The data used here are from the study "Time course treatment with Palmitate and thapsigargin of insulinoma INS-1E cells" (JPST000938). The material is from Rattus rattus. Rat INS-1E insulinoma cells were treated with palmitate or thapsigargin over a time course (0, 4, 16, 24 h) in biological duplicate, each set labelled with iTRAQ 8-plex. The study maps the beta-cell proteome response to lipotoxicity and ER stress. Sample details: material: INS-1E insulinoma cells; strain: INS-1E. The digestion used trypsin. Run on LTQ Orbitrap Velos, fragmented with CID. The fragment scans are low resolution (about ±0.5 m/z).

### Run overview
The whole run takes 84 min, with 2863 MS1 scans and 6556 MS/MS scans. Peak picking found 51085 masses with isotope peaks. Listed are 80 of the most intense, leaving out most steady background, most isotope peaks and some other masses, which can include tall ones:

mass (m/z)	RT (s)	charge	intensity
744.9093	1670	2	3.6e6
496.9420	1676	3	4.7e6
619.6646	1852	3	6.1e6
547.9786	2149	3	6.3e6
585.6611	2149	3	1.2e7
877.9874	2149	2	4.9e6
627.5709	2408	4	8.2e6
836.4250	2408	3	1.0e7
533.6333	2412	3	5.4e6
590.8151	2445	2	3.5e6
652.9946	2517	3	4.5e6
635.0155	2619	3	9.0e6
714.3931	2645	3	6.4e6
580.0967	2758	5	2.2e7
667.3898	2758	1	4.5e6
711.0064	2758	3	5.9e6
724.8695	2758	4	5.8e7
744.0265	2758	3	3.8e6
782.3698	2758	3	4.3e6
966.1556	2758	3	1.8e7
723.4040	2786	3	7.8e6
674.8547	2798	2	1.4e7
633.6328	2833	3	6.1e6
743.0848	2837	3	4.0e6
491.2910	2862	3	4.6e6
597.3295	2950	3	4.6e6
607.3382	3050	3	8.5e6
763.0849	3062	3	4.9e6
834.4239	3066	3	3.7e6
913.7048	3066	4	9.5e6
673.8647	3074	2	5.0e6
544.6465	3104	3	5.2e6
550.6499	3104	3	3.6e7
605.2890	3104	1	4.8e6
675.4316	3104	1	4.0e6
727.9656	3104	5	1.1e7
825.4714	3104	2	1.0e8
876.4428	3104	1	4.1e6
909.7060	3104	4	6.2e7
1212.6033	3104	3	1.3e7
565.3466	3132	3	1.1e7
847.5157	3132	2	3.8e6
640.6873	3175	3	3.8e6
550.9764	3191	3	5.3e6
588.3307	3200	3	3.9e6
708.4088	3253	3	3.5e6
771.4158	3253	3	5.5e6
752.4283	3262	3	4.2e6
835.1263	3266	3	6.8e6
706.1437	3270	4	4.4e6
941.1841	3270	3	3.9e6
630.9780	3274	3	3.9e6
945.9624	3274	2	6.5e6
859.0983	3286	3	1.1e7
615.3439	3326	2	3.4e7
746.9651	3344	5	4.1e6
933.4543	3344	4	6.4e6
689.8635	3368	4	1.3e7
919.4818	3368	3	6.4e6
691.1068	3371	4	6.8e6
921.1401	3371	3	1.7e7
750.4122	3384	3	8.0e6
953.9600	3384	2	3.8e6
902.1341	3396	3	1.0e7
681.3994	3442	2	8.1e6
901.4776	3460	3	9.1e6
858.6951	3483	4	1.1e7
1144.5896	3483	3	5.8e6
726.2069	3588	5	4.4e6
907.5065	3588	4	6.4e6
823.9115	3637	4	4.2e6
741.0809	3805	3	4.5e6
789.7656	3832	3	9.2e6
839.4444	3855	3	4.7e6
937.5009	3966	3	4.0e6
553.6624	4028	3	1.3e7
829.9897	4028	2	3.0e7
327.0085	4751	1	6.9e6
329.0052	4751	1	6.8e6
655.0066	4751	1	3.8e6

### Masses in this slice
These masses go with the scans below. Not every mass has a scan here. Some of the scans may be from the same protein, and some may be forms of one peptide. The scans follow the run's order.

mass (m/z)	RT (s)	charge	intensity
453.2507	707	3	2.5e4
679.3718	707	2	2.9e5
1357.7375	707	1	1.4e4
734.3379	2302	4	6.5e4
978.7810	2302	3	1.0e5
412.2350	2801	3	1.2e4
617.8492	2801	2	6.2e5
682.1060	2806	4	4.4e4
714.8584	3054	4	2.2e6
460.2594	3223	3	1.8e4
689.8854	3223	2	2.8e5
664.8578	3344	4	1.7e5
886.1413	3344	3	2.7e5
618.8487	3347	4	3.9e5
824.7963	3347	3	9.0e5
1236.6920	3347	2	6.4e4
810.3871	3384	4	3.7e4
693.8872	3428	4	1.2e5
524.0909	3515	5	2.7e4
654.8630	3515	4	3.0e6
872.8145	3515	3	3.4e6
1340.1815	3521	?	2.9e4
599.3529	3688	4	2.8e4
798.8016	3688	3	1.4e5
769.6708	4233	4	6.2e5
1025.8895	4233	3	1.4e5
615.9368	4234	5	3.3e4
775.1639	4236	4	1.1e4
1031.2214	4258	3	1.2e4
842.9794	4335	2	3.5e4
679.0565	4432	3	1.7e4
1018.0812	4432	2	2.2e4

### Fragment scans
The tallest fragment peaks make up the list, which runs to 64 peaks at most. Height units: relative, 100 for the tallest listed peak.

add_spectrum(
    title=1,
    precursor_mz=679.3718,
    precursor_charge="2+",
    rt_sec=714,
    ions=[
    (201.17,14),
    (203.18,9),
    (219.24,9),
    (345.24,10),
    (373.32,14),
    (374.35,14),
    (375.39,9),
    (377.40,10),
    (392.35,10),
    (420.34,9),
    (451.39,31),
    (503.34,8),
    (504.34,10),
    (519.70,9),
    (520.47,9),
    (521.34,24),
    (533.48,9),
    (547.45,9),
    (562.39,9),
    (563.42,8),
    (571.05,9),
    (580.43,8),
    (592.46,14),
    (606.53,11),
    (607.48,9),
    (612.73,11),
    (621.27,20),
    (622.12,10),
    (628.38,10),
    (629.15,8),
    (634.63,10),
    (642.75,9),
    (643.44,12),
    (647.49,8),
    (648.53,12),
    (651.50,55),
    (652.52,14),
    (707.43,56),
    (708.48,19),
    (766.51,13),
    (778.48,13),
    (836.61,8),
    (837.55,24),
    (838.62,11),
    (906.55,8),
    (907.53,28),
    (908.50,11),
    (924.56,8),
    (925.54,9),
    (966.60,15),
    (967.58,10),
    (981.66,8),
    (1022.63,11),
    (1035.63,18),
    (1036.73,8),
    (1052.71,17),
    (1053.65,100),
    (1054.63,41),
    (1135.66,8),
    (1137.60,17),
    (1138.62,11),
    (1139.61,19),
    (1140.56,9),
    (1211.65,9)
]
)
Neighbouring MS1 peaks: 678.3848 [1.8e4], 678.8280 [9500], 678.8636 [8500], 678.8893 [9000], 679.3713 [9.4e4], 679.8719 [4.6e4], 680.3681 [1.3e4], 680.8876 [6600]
Best match: (itraq8)-SEADAEK(itraq8) [99%]
From: Nucleolin (Ncl, P13383, Rattus norvegicus)
Labelled peaks: b1 (392.35), y1 (451.39), b2-H2O (503.34), b2 (521.34), y2-H2O (562.39), y2 (580.43), b3 (592.46), y3 (651.50), y3+i (652.52), b4 (707.43), b4+i (708.48), y4 (766.51), b5 (778.48), y5 (837.55), y5+i (838.62), b6 (907.53), b6+i (908.50), y6 (966.60), y6+i (967.58)

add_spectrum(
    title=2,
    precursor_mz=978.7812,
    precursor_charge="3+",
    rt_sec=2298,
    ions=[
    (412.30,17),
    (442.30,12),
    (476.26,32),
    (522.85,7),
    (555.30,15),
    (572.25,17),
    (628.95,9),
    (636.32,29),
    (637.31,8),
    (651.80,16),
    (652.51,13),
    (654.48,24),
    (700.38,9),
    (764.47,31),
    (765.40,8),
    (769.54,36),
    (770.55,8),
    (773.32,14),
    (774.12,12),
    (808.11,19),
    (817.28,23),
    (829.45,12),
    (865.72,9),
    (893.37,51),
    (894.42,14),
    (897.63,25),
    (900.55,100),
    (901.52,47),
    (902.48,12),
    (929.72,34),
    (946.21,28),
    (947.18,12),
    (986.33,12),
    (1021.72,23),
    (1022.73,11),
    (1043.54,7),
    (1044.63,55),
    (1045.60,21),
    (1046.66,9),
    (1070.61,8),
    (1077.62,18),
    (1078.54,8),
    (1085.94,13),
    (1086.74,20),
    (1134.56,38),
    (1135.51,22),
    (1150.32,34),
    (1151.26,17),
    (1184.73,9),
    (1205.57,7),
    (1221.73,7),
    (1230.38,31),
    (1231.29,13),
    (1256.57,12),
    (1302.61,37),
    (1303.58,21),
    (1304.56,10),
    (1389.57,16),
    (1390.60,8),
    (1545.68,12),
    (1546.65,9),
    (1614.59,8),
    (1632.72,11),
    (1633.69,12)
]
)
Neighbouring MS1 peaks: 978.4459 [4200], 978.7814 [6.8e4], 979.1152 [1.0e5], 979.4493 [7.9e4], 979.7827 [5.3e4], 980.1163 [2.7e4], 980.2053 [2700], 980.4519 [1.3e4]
Best match: (itraq8)-HLVDQM(ox)PDSSDSPAGLAEQC(cam)PGM(ox)R [99%]
From: Cyclin-dependent kinase inhibitor 1B (Cdkn1b, A0ABK0LCD0, Rattus norvegicus)
Labelled peaks: b1 (442.30), y4 (476.26), b6²⁺ (522.85), b2 (555.30), b8²⁺ (628.95), y5 (636.32), y5+i (637.31), y12²⁺ (651.80), b3 (654.48), y6 (764.47), y6+i (765.40), b4 (769.54), b4+i (770.55), b11²⁺ (773.32), b12-H2O²⁺ (808.11), b12²⁺ (817.28), b13²⁺ (865.72), y7 (893.37), y7+i (894.42), b5 or y17²⁺ (897.63), b15²⁺ (929.72), y18²⁺ (946.21), b16²⁺ (986.33), b17²⁺ (1021.72), b6 (1044.63), b6+i (1045.60), y9 (1077.62), y9+i (1078.54), b18²⁺ (1085.94), y10 (1134.56), y10+i (1135.51), b19²⁺ (1150.32), y11 (1205.57), b20²⁺ (1230.38), b8 (1256.57), y12 (1302.61), y12+i (1303.58), y13 (1389.57), y13+i (1390.60), b11 (1545.68), b11+i (1546.65), b12 (1632.72), b12+i (1633.69)

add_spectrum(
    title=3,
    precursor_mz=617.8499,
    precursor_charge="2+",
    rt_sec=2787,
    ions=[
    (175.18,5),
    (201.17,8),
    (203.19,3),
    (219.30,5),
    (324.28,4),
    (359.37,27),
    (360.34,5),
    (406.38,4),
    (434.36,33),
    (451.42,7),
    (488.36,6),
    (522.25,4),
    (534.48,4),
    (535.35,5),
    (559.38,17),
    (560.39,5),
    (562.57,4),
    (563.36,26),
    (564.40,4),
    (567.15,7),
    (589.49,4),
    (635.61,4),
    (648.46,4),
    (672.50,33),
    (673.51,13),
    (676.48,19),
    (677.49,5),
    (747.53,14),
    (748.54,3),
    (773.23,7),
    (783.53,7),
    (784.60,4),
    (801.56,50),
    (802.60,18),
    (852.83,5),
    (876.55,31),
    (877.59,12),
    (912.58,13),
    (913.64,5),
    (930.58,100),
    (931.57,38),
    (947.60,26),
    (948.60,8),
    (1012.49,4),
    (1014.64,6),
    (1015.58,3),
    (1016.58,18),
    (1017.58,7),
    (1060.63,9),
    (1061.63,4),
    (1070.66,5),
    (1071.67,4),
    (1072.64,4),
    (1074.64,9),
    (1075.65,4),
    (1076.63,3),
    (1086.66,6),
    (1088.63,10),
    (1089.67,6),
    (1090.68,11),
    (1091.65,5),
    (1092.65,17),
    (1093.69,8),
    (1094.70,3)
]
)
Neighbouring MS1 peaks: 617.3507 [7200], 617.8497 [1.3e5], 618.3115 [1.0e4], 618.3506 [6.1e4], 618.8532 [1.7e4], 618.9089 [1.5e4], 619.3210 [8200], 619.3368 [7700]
Best match: (itraq8)-EELAEALR [99%]
From: DNA replication licensing factor MCM4 (Mcm4, A6JSR9, Rattus norvegicus)
Labelled peaks: y1 (175.18), y3 (359.37), y3+i (360.34), a1 (406.38), b1 (434.36), y4 (488.36), a2 (535.35), y5 (559.38), y5+i (560.39), b2 (563.36), b2+i (564.40), a3 (648.46), y6 (672.50), y6+i (673.51), b3 (676.48), b3+i (677.49), b4 (747.53), b4+i (748.54), y7-H2O (783.53), y7 (801.56), y7+i (802.60), b5 (876.55), b5+i (877.59), b6 (947.60), b6+i (948.60), b7 (1060.63), b7+i (1061.63)

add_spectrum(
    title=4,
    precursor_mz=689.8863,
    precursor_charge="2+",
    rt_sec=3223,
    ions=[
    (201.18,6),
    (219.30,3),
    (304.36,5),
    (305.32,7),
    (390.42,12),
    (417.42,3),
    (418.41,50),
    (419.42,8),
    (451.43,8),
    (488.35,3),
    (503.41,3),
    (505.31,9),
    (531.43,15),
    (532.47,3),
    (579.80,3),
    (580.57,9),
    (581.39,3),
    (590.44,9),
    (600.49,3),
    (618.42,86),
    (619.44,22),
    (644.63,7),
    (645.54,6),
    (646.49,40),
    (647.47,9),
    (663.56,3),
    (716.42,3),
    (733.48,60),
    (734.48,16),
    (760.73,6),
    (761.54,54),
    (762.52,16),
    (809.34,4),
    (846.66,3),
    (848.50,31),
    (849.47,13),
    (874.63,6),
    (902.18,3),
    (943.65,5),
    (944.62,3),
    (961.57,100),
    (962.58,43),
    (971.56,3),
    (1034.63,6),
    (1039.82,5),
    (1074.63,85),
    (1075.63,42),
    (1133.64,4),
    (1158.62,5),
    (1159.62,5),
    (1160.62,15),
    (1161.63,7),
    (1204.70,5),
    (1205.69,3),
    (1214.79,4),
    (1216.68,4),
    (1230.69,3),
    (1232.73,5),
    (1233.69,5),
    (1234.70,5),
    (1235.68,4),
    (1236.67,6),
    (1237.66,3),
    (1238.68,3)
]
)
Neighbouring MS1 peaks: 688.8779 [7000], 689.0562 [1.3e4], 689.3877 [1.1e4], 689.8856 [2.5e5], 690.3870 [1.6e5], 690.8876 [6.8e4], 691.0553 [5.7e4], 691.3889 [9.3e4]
Best match: (itraq8)-ILDDIC(cam)VAR [99%]
From: Lysine--tRNA ligase (Kars1, Q5XIM7, Rattus norvegicus)
Labelled peaks: a1 (390.42), b1 (418.41), b1+i (419.42), y4-NH3 (488.35), a2 (503.41), y4 (505.31), b2 (531.43), b2+i (532.47), y5 (618.42), y5+i (619.44), b3 (646.49), b3+i (647.47), y6-NH3 (716.42), y6 (733.48), y6+i (734.48), b4 (761.54), b4+i (762.52), a5 (846.66), y7 (848.50), y7+i (849.47), b5 (874.63), y8 (961.57), y8+i (962.58), b6 (1034.63), b7 (1133.64), b8 (1204.70), b8+i (1205.69)

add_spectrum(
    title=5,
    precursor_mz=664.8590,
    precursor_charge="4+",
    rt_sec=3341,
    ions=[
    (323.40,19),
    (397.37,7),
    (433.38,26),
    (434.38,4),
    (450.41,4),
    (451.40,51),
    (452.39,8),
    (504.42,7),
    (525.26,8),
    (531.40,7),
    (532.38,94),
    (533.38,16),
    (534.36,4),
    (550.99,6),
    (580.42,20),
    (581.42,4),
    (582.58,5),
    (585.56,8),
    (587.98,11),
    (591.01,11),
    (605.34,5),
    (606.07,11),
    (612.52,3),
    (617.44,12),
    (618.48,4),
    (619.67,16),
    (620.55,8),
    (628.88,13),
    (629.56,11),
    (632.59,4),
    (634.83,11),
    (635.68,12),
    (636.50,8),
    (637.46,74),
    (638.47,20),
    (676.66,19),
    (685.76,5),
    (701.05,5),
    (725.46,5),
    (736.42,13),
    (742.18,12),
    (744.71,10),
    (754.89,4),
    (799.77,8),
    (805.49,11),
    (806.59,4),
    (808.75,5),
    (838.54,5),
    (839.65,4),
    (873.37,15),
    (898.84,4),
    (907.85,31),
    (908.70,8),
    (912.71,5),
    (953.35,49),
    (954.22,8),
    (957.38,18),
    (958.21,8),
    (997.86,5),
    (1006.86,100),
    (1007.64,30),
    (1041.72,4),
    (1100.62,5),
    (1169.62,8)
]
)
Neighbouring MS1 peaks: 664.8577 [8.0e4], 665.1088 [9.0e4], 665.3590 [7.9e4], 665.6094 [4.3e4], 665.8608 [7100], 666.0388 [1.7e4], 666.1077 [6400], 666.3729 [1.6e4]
Best match: (itraq8)-QVIPGLEQSLLDM(diox)C(cam)VGEK(itraq8) [90%]
From: peptidylprolyl isomerase (Fkbp11, A6KCA2, Rattus norvegicus)
Labelled peaks: b3²⁺ (323.40), b1 or y1-H2O (433.38), y1 (451.40), y1+i (452.39), a2 (504.42), b2 (532.38), b2+i (533.38), y2 (580.42), y2+i (581.42), y7²⁺ (587.98), a3 (617.44), b9²⁺ (628.88), y3 (637.46), y3+i (638.47), b10-H2O²⁺ (676.66), y9²⁺ (701.05), b4-NH3 (725.46), y4 (736.42), b11²⁺ (742.18), y10²⁺ (744.71), y12²⁺ (873.37), b6 (912.71), y15²⁺ (1006.86), b7 (1041.72), b8 (1169.62)

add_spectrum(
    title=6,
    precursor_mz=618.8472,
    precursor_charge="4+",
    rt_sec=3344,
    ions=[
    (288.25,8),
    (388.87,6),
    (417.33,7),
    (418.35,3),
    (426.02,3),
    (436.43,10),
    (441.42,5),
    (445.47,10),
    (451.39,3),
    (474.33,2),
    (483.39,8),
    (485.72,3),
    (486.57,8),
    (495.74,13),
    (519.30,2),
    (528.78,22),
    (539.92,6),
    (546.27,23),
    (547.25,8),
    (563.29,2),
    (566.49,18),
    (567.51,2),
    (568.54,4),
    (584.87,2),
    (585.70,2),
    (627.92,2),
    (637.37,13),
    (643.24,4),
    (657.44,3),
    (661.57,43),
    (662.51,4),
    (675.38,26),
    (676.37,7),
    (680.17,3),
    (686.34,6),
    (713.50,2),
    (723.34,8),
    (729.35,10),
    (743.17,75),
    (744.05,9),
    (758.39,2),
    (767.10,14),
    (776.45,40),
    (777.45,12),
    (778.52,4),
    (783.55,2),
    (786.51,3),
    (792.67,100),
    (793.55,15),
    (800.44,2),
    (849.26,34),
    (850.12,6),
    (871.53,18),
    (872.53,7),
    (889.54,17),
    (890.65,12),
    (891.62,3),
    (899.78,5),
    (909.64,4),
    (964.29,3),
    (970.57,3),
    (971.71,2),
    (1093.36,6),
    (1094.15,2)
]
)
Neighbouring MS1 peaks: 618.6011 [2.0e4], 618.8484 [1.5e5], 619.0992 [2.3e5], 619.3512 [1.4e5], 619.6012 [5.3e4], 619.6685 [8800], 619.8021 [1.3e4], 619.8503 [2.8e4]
Best match: (itraq8)-LK(itraq8)DLGADYVLTEEELR [99%]
From: Enoyl-[acyl-carrier-protein] reductase, mitochondrial (Mecr, Q9Z311, Rattus norvegicus)
Labelled peaks: y2 (288.25), y6²⁺ (388.87), y3 (417.33), y7²⁺ (445.47), b3²⁺ (483.39), b4²⁺ (539.92), y4 (546.27), y4+i (547.25), b5²⁺ (568.54), y5-H2O (657.44), b7²⁺ (661.57), y5 (675.38), y5+i (676.37), b8²⁺ (743.17), y6-H2O (758.39), y6 (776.45), y6+i (777.45), b9²⁺ (792.67), b10²⁺ (849.26), y7-H2O (871.53), y7 (889.54), y7+i (890.65), b11²⁺ (899.78), b12²⁺ (964.29), y8-H2O (970.57), y8-H2O+i (971.71), b14²⁺ (1093.36)

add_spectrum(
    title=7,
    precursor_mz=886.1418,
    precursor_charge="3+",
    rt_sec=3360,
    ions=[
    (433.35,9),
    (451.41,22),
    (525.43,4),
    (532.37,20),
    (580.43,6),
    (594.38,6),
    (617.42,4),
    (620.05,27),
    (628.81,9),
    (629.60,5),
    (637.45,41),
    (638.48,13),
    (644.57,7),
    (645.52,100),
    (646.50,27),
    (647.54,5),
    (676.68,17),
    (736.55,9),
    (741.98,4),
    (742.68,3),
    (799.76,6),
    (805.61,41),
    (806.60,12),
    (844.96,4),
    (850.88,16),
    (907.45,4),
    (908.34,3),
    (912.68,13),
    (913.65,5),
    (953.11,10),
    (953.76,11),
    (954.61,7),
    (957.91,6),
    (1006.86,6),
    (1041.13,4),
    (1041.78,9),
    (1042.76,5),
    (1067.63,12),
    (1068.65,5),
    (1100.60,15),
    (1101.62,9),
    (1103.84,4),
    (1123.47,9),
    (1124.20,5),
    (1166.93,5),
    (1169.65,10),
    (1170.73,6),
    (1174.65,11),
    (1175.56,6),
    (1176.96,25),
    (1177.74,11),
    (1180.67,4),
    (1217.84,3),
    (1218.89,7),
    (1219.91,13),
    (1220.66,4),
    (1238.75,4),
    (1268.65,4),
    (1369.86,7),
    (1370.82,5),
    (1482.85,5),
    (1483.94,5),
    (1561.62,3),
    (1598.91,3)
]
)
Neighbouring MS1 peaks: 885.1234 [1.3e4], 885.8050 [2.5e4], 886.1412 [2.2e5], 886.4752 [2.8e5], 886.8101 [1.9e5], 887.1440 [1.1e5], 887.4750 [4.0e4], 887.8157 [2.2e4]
Same neutral mass as scan 5, at another charge and at about the same time. The peaks in common include that scan's b8, b9²⁺, b11²⁺, y1, y2, y3, y4 and y15²⁺.
Best match: (itraq8)-QVIPGLEQSLLDM(diox)C(cam)VGEK(itraq8) [90%]
From: peptidylprolyl isomerase (Fkbp11, A6KCA2, Rattus norvegicus)
Labelled peaks: b1 (433.35), y1 (451.41), b2 (532.37), y2 (580.43), a3 (617.42), b9-H2O²⁺ (620.05), b9²⁺ (628.81), y3 (637.45), y3+i (638.48), y8²⁺ (644.57), b3 (645.52), b3+i (646.50), b10-H2O²⁺ (676.68), y4 (736.55), b11²⁺ (741.98), b6 (912.68), b6+i (913.65), y15²⁺ (1006.86), b7 (1041.78), b7+i (1042.76), b8 (1169.65), b8+i (1170.73), y7 (1174.65), y7+i (1175.56), b9-H2O (1238.75), b10 (1369.86), b10+i (1370.82), b11 (1482.85), b11+i (1483.94)

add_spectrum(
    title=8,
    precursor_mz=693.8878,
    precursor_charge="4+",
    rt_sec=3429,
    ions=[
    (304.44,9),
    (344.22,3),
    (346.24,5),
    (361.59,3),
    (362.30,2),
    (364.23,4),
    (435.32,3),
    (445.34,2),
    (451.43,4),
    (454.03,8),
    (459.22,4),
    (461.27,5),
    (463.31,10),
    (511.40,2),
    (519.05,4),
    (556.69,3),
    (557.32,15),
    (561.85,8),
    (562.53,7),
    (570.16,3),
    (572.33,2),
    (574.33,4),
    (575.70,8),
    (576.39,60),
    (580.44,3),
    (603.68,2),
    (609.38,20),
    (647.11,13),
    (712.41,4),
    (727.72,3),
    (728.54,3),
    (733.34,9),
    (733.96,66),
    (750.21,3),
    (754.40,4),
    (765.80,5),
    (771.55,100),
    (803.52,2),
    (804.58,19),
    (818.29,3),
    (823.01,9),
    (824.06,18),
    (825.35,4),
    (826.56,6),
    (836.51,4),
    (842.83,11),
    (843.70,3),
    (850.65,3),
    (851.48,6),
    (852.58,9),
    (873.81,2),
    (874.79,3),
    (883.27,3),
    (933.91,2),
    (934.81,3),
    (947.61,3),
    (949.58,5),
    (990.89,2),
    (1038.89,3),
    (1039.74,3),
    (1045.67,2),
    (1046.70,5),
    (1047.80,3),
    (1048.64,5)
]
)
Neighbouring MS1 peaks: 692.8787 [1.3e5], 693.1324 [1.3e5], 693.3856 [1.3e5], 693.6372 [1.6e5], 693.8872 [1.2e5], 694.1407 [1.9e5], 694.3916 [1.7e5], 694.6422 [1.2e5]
Best match: unidentified

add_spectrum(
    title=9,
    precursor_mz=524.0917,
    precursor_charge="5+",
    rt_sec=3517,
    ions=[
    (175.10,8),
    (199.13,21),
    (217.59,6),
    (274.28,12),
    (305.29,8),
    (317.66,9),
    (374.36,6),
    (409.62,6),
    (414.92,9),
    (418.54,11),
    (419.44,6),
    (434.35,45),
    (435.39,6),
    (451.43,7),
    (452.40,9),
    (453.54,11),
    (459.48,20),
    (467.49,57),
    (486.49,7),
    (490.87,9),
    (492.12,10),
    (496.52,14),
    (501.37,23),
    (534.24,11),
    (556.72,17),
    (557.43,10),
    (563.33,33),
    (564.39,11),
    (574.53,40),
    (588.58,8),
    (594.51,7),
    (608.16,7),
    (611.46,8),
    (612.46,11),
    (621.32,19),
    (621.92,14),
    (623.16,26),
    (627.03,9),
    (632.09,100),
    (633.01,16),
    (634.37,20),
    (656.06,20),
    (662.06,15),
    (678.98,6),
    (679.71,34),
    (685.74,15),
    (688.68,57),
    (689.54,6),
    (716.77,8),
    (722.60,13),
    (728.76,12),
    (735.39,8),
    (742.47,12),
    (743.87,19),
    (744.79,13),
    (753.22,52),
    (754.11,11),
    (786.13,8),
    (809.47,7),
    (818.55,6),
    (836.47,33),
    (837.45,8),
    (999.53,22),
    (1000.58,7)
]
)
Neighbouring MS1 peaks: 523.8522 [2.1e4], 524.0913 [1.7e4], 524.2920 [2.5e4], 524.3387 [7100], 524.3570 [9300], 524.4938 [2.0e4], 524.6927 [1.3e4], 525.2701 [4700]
Best match: (itraq8)-EEASDYLELDTIK(itraq8)NLVR [99%]
From: Endoplasmin (Hsp90b1, Q66HD0, Rattus norvegicus)
Labelled peaks: y1 (175.10), y2 (274.28), b1 (434.35), b1+i (435.39), y5²⁺ (467.49), y4 (501.37), b2 (563.33), b2+i (564.39), y7²⁺ (574.53), y12³⁺ (594.51), b8-H2O²⁺ (612.46), b8²⁺ (621.32), y8²⁺ (632.09), b3 (634.37), y14³⁺ (662.06), y15³⁺ (685.74), y9²⁺ (688.68), y16³⁺ (728.76), b10²⁺ (735.39), y10²⁺ (753.22), b11²⁺ (786.13), y11²⁺ (809.47), b5-H2O (818.55), b5 (836.47), b5+i (837.45), b6 (999.53), b6+i (1000.58)

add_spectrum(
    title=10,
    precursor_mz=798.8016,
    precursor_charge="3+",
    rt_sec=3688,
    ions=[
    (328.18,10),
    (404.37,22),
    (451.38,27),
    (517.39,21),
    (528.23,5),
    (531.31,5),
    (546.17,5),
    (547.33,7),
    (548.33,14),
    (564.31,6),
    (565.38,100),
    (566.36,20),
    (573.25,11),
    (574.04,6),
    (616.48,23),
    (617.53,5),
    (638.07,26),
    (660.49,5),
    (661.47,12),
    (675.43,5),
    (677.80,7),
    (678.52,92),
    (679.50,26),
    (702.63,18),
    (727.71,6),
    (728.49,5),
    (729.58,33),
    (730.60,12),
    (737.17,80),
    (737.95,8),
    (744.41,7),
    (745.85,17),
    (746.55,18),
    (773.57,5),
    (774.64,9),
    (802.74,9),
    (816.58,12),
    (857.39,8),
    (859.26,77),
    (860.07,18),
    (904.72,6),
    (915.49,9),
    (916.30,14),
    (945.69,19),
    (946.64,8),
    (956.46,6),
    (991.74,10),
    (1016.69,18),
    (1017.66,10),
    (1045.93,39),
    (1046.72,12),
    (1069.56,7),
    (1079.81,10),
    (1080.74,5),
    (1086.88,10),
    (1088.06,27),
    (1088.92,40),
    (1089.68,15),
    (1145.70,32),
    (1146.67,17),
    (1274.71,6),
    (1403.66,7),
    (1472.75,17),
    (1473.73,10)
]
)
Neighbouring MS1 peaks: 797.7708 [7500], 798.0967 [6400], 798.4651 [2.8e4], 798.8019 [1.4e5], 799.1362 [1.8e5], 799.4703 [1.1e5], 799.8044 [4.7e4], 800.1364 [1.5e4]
Best match: (itraq8)-VIVLSEAEEESLILNK(itraq8) [99%]
From: Nuclear pore complex protein Nup88 (Nup88, O08658, Rattus norvegicus)
Labelled peaks: b1 (404.37), y1 (451.38), b2 (517.39), y2-H2O (547.33), y2-NH3 (548.33), b8-H2O²⁺ (564.31), y2 (565.38), y2+i (566.36), b8²⁺ (573.25), b3 (616.48), b3+i (617.53), b9²⁺ (638.07), y3-H2O (660.49), y3-NH3 (661.47), y3 (678.52), y3+i (679.50), b10²⁺ (702.63), b4 (729.58), b4+i (730.60), b11-H2O²⁺ (737.17), b11²⁺ (745.85), y4-H2O (773.57), y4-NH3 (774.64), b12²⁺ (802.74), b5 (816.58), b13²⁺ (859.26), y5 (904.72), b14²⁺ (915.49), b6 (945.69), b6+i (946.64), y6 (991.74), b7 (1016.69), b7+i (1017.66), b8 (1145.70), b8+i (1146.67), b9 (1274.71)

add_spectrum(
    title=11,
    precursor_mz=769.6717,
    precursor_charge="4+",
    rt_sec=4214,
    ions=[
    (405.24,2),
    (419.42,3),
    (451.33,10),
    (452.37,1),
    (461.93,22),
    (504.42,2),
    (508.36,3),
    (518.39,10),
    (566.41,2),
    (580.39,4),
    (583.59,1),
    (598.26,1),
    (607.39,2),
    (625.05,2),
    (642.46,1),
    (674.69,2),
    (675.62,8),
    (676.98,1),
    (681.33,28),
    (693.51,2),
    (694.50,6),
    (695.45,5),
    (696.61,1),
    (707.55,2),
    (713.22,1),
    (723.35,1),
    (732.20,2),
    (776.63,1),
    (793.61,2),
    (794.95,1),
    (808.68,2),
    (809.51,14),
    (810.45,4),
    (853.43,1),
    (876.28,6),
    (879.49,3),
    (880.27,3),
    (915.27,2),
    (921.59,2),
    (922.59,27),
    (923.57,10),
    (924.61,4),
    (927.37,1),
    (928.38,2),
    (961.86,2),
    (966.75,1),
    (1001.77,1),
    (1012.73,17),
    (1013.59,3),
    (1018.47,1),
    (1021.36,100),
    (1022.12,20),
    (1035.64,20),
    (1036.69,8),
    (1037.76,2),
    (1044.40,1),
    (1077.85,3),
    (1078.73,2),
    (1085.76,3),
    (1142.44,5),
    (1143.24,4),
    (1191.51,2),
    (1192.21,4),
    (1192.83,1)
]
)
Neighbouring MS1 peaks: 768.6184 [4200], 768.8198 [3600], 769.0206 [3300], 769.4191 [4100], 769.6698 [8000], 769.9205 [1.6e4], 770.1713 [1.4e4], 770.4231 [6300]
Best match: (itraq8)-NFENLIPDAPELIHDFLVNEK(itraq8) [99%]
From: Coatomer subunit beta (Copb1, P23514, Rattus norvegicus)
Labelled peaks: b1 (419.42), y1 (451.33), y1+i (452.37), b5²⁺ (461.93), b6²⁺ or y6-H2O²⁺ (518.39), b2 (566.41), y2 (580.39), y15³⁺ (681.33), y3 (694.50), b3 (695.45), b3+i (696.61), b4 (809.51), b4+i (810.45), y12²⁺ (879.49), y13²⁺ (915.27), b5 (922.59), b5+i (923.57), y15²⁺ (1021.36), b6 (1035.64), y16²⁺ (1077.85), b16²⁺ (1085.76), b17²⁺ (1142.44)

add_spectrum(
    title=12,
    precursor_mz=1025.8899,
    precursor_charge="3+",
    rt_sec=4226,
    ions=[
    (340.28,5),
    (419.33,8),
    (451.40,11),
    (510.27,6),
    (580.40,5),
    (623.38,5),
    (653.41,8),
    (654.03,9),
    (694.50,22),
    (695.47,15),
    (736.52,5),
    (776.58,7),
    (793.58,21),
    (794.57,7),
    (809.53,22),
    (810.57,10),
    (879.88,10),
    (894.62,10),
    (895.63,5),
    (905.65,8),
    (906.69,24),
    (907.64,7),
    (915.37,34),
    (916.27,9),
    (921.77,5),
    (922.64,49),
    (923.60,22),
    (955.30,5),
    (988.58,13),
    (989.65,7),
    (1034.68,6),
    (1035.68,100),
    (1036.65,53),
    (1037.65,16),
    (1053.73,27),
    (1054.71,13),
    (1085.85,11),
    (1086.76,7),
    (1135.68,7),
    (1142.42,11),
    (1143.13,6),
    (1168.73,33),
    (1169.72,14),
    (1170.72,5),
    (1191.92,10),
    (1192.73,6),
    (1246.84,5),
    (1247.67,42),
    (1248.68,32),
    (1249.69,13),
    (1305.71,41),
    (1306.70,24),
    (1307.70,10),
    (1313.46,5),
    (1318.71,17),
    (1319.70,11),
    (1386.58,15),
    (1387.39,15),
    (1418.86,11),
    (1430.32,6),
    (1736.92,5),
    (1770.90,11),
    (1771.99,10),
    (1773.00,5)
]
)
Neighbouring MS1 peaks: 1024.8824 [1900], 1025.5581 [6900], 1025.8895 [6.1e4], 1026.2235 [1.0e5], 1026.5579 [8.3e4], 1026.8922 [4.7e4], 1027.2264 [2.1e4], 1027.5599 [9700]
The same neutral mass as scan 11, at another charge and at about the same time. Shared peaks include that scan's b6, b16²⁺, b17²⁺, y1, y2, y3, y12²⁺ and y13²⁺.
Best match: (itraq8)-NFENLIPDAPELIHDFLVNEK(itraq8) [99%]
From: Coatomer subunit beta (Copb1, P23514, Rattus norvegicus)
Labelled peaks: b1 (419.33), y1 (451.40), y2 (580.40), y8²⁺ (653.41), y3 (694.50), y4-NH3 (776.58), y4 (793.58), y4+i (794.57), b4 (809.53), b4+i (810.57), y12²⁺ (879.88), a5 (894.62), b5-NH3 (905.65), y5 (906.69), y5+i (907.64), y13²⁺ (915.37), b5 (922.64), b5+i (923.60), b6 (1035.68), b6+i (1036.65), y6 (1053.73), y6+i (1054.71), b16²⁺ (1085.85), b17²⁺ (1142.42), y7 (1168.73), y7+i (1169.72), b18²⁺ (1191.92), y19-H2O²⁺ (1246.84), b8 (1247.67), b8+i (1248.68), y8 (1305.71), y8+i (1306.70), b20²⁺ (1313.46), b9 (1318.71), b9+i (1319.70), y9 (1418.86)

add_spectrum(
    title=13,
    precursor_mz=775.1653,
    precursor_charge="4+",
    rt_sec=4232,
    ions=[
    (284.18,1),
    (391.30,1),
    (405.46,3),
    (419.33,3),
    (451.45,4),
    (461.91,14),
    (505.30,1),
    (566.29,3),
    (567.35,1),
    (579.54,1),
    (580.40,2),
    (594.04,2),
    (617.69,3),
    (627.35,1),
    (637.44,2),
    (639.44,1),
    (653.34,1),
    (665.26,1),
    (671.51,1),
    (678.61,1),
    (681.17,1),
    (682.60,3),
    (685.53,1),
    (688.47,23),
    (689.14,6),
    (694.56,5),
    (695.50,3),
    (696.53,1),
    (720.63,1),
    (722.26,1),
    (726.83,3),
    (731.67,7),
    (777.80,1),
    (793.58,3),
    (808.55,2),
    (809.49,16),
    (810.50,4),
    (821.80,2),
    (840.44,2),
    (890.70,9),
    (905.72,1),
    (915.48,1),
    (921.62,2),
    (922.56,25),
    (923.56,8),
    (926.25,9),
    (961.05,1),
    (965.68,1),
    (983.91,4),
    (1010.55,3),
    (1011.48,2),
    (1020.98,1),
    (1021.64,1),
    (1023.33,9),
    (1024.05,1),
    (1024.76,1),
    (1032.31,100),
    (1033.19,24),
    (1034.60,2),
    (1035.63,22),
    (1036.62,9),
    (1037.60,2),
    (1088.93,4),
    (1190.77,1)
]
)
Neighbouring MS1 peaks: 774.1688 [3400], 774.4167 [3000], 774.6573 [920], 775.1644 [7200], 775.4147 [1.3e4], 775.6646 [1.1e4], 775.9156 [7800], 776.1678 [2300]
Best match: unknown

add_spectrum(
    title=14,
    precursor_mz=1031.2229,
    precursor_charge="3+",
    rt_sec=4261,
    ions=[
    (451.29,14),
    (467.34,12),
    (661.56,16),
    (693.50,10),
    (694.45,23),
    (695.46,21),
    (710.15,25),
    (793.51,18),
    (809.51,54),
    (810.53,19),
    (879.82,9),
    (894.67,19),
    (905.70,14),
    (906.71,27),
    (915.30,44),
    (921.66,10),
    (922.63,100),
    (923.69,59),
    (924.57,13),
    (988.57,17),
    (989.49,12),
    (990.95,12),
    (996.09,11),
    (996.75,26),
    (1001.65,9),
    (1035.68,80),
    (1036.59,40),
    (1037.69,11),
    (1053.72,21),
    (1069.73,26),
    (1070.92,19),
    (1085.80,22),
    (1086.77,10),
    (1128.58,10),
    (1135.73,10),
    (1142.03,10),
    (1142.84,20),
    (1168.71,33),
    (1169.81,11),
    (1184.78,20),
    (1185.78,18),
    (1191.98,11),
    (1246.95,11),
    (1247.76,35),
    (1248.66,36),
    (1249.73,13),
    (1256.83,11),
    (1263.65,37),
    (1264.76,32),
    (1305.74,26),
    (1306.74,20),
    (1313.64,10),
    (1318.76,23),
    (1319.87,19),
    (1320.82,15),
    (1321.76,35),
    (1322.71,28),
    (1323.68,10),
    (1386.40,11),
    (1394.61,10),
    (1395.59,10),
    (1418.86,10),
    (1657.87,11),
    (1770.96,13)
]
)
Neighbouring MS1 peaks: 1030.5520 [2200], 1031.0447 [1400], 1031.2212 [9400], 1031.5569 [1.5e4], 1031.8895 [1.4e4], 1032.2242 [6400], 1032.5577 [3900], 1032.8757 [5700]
Relative to scan 11, this peptide measures about 15.99 Da heavier. Shared peaks include scan 11's b4, b5, b6, y1 and y3. Moved by the same mass, divided by the ion's charge: scan 11's y16²⁺ to 1085.80.
Best match: (itraq8)-NFENLIPDAPELIH(ox)DFLVNEK(itraq8) [55%] / (itraq8)-NFENLIP(ox)DAPELIHDFLVNEK(itraq8) [10%] / other [35%]
Too few site-determining ions to place the modification firmly.
From: Coatomer subunit beta (Copb1, P23514, Rattus norvegicus), if the peptide is right
Labelled peaks under the best match: y1 (451.29), y8²⁺ (661.56), y3 (694.45), y4 (793.51), b4 (809.51), b4+i (810.53), y5 (906.71), b5 (922.63), b5+i (923.69), b6 (1035.68), b6+i (1036.59), y6 (1053.72), y16²⁺ (1085.80), y7 (1168.71), y7+i (1169.81), b8 (1247.76), b19²⁺ (1256.83), y19²⁺ (1263.65), b9 (1318.76), b9+i (1319.87), y8 (1321.76), y8+i (1322.71), b12 (1657.87), b13 (1770.96)

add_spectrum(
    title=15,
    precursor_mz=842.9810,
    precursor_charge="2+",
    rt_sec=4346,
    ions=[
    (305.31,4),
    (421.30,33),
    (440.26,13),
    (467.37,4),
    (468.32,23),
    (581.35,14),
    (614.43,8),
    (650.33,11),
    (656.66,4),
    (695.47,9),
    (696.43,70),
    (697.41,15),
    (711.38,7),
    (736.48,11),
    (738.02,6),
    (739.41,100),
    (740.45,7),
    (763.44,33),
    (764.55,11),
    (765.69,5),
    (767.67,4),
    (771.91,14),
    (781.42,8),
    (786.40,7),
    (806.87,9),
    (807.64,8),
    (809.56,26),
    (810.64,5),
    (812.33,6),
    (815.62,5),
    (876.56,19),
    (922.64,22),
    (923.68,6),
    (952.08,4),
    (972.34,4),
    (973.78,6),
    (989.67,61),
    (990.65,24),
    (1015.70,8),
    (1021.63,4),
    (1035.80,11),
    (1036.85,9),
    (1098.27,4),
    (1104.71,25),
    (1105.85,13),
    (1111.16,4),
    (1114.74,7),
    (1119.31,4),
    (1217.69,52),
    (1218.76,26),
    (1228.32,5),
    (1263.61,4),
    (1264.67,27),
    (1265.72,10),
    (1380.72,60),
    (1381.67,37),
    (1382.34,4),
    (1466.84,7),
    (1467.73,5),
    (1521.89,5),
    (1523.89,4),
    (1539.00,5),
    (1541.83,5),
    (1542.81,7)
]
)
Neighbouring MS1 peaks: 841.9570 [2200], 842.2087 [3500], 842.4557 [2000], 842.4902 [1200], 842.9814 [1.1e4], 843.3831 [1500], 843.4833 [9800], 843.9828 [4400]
Best match: (itraq8)-YLDLILNDFVR [99%]
From: Lysine--tRNA ligase (Kars1, Q5XIM7, Rattus norvegicus)
Labelled peaks: y3 (421.30), a1 (440.26), b1 (468.32), b2 (581.35), y5 (650.33), b3 (696.43), b3+i (697.41), y6 (763.44), y6+i (764.55), a4 (781.42), b4 (809.56), b4+i (810.64), y7 (876.56), b5 (922.64), b5+i (923.68), y8 (989.67), y8+i (990.65), b6 (1035.80), b6+i (1036.85), y9 (1104.71), y9+i (1105.85), y10 (1217.69), y10+i (1218.76), b8 (1264.67), b8+i (1265.72)

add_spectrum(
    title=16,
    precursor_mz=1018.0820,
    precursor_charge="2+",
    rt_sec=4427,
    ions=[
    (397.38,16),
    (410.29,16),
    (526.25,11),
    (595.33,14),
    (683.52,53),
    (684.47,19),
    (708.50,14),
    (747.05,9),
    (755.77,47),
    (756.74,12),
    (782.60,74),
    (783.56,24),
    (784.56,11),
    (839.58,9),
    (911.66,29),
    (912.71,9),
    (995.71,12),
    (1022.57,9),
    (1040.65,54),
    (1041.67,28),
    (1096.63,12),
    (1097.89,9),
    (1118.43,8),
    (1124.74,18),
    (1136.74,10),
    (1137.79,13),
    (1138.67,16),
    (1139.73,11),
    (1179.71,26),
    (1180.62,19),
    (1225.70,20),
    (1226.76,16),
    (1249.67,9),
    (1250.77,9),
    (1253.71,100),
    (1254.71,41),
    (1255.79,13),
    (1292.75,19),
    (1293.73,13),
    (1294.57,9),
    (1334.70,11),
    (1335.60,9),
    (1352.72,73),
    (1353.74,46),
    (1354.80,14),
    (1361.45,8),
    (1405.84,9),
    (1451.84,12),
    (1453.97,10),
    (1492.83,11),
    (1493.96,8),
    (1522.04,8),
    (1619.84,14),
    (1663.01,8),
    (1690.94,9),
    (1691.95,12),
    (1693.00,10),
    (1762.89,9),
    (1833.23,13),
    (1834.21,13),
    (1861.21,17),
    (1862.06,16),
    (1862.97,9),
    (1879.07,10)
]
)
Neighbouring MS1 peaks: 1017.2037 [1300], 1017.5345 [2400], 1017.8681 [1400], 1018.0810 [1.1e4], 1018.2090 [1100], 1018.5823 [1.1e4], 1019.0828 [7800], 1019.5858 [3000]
Best match: (ac)-AAVLESLLREEVPVAAAVR [99%]
From: Codanin 1 (Cdan1, D4A1U4, Rattus norvegicus)
Labelled peaks: b4 (397.38), b5 (526.25), b6-H2O (595.33), y7 (683.52), y7+i (684.47), b7-H2O (708.50), y14²⁺ (755.77), y8 (782.60), y8+i (783.56), b8 (839.58), y9 (911.66), y9+i (912.71), b9 (995.71), y10 (1040.65), y10+i (1041.67), b10 (1124.74), y11-NH3 (1179.71), y11-NH3+i (1180.62), b11 (1253.71), b11+i (1254.71), b12 (1352.72), b12+i (1353.74), a16 (1663.01), b16 (1690.94), y17-H2O or a18 (1833.23), b18 (1861.21), b18+i (1862.06)

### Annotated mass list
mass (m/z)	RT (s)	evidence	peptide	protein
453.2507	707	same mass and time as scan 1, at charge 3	(itraq8)-SEADAEK(itraq8)	Ncl
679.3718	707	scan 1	(itraq8)-SEADAEK(itraq8)	Ncl
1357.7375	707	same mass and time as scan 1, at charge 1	(itraq8)-SEADAEK(itraq8)	Ncl
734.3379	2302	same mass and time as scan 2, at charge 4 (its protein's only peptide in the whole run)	(itraq8)-HLVDQM(ox)PDSSDSPAGLAEQC(cam)PGM(ox)R	Cdkn1b (rests on one peptide)
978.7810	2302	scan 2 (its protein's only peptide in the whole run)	(itraq8)-HLVDQM(ox)PDSSDSPAGLAEQC(cam)PGM(ox)R	Cdkn1b (rests on one peptide)
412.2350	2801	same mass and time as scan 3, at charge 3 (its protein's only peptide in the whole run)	(itraq8)-EELAEALR	Mcm4 (rests on one peptide)
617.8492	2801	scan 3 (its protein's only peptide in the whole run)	(itraq8)-EELAEALR	Mcm4 (rests on one peptide)
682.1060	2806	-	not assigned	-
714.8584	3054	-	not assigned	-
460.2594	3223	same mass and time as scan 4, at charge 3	(itraq8)-ILDDIC(cam)VAR	Kars1
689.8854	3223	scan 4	(itraq8)-ILDDIC(cam)VAR	Kars1
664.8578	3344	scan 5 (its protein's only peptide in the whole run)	(itraq8)-QVIPGLEQSLLDM(diox)C(cam)VGEK(itraq8)	Fkbp11 (rests on one peptide)
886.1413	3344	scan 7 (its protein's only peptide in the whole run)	(itraq8)-QVIPGLEQSLLDM(diox)C(cam)VGEK(itraq8)	Fkbp11 (rests on one peptide)
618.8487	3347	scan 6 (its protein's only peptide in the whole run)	(itraq8)-LK(itraq8)DLGADYVLTEEELR	Mecr (rests on one peptide)
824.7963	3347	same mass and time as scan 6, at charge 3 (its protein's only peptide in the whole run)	(itraq8)-LK(itraq8)DLGADYVLTEEELR	Mecr (rests on one peptide)
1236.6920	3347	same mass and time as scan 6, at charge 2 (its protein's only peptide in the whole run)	(itraq8)-LK(itraq8)DLGADYVLTEEELR	Mecr (rests on one peptide)
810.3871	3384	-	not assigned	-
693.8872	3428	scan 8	not assigned	-
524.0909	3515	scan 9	(itraq8)-EEASDYLELDTIK(itraq8)NLVR	Hsp90b1
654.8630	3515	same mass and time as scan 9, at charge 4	(itraq8)-EEASDYLELDTIK(itraq8)NLVR	Hsp90b1
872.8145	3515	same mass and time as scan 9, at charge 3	(itraq8)-EEASDYLELDTIK(itraq8)NLVR	Hsp90b1
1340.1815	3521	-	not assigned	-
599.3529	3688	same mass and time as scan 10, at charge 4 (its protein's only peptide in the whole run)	(itraq8)-VIVLSEAEEESLILNK(itraq8)	Nup88 (rests on one peptide)
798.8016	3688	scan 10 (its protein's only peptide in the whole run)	(itraq8)-VIVLSEAEEESLILNK(itraq8)	Nup88 (rests on one peptide)
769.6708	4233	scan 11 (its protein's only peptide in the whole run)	(itraq8)-NFENLIPDAPELIHDFLVNEK(itraq8)	Copb1 (rests on one peptide)
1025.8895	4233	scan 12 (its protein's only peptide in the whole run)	(itraq8)-NFENLIPDAPELIHDFLVNEK(itraq8)	Copb1 (rests on one peptide)
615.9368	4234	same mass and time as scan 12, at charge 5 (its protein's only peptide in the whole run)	(itraq8)-NFENLIPDAPELIHDFLVNEK(itraq8)	Copb1 (rests on one peptide)
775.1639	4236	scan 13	not assigned	-
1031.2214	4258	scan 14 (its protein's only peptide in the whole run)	(itraq8)-NFENLIPDAPELIH(ox)DFLVNEK(itraq8) (uncertain)	Copb1, if the peptide is right (rests on one peptide)
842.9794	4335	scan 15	(itraq8)-YLDLILNDFVR	Kars1
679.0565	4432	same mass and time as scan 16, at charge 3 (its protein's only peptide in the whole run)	(ac)-AAVLESLLREEVPVAAAVR	Cdan1 (rests on one peptide)
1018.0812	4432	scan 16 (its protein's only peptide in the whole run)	(ac)-AAVLESLLREEVPVAAAVR	Cdan1 (rests on one peptide)

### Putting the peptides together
- Scans 4 and 15: 2 peptides of Lysine--tRNA ligase (Kars1, Q5XIM7, Rattus norvegicus). These scans cover residues 260-270 and 451-459 of its 626 residues.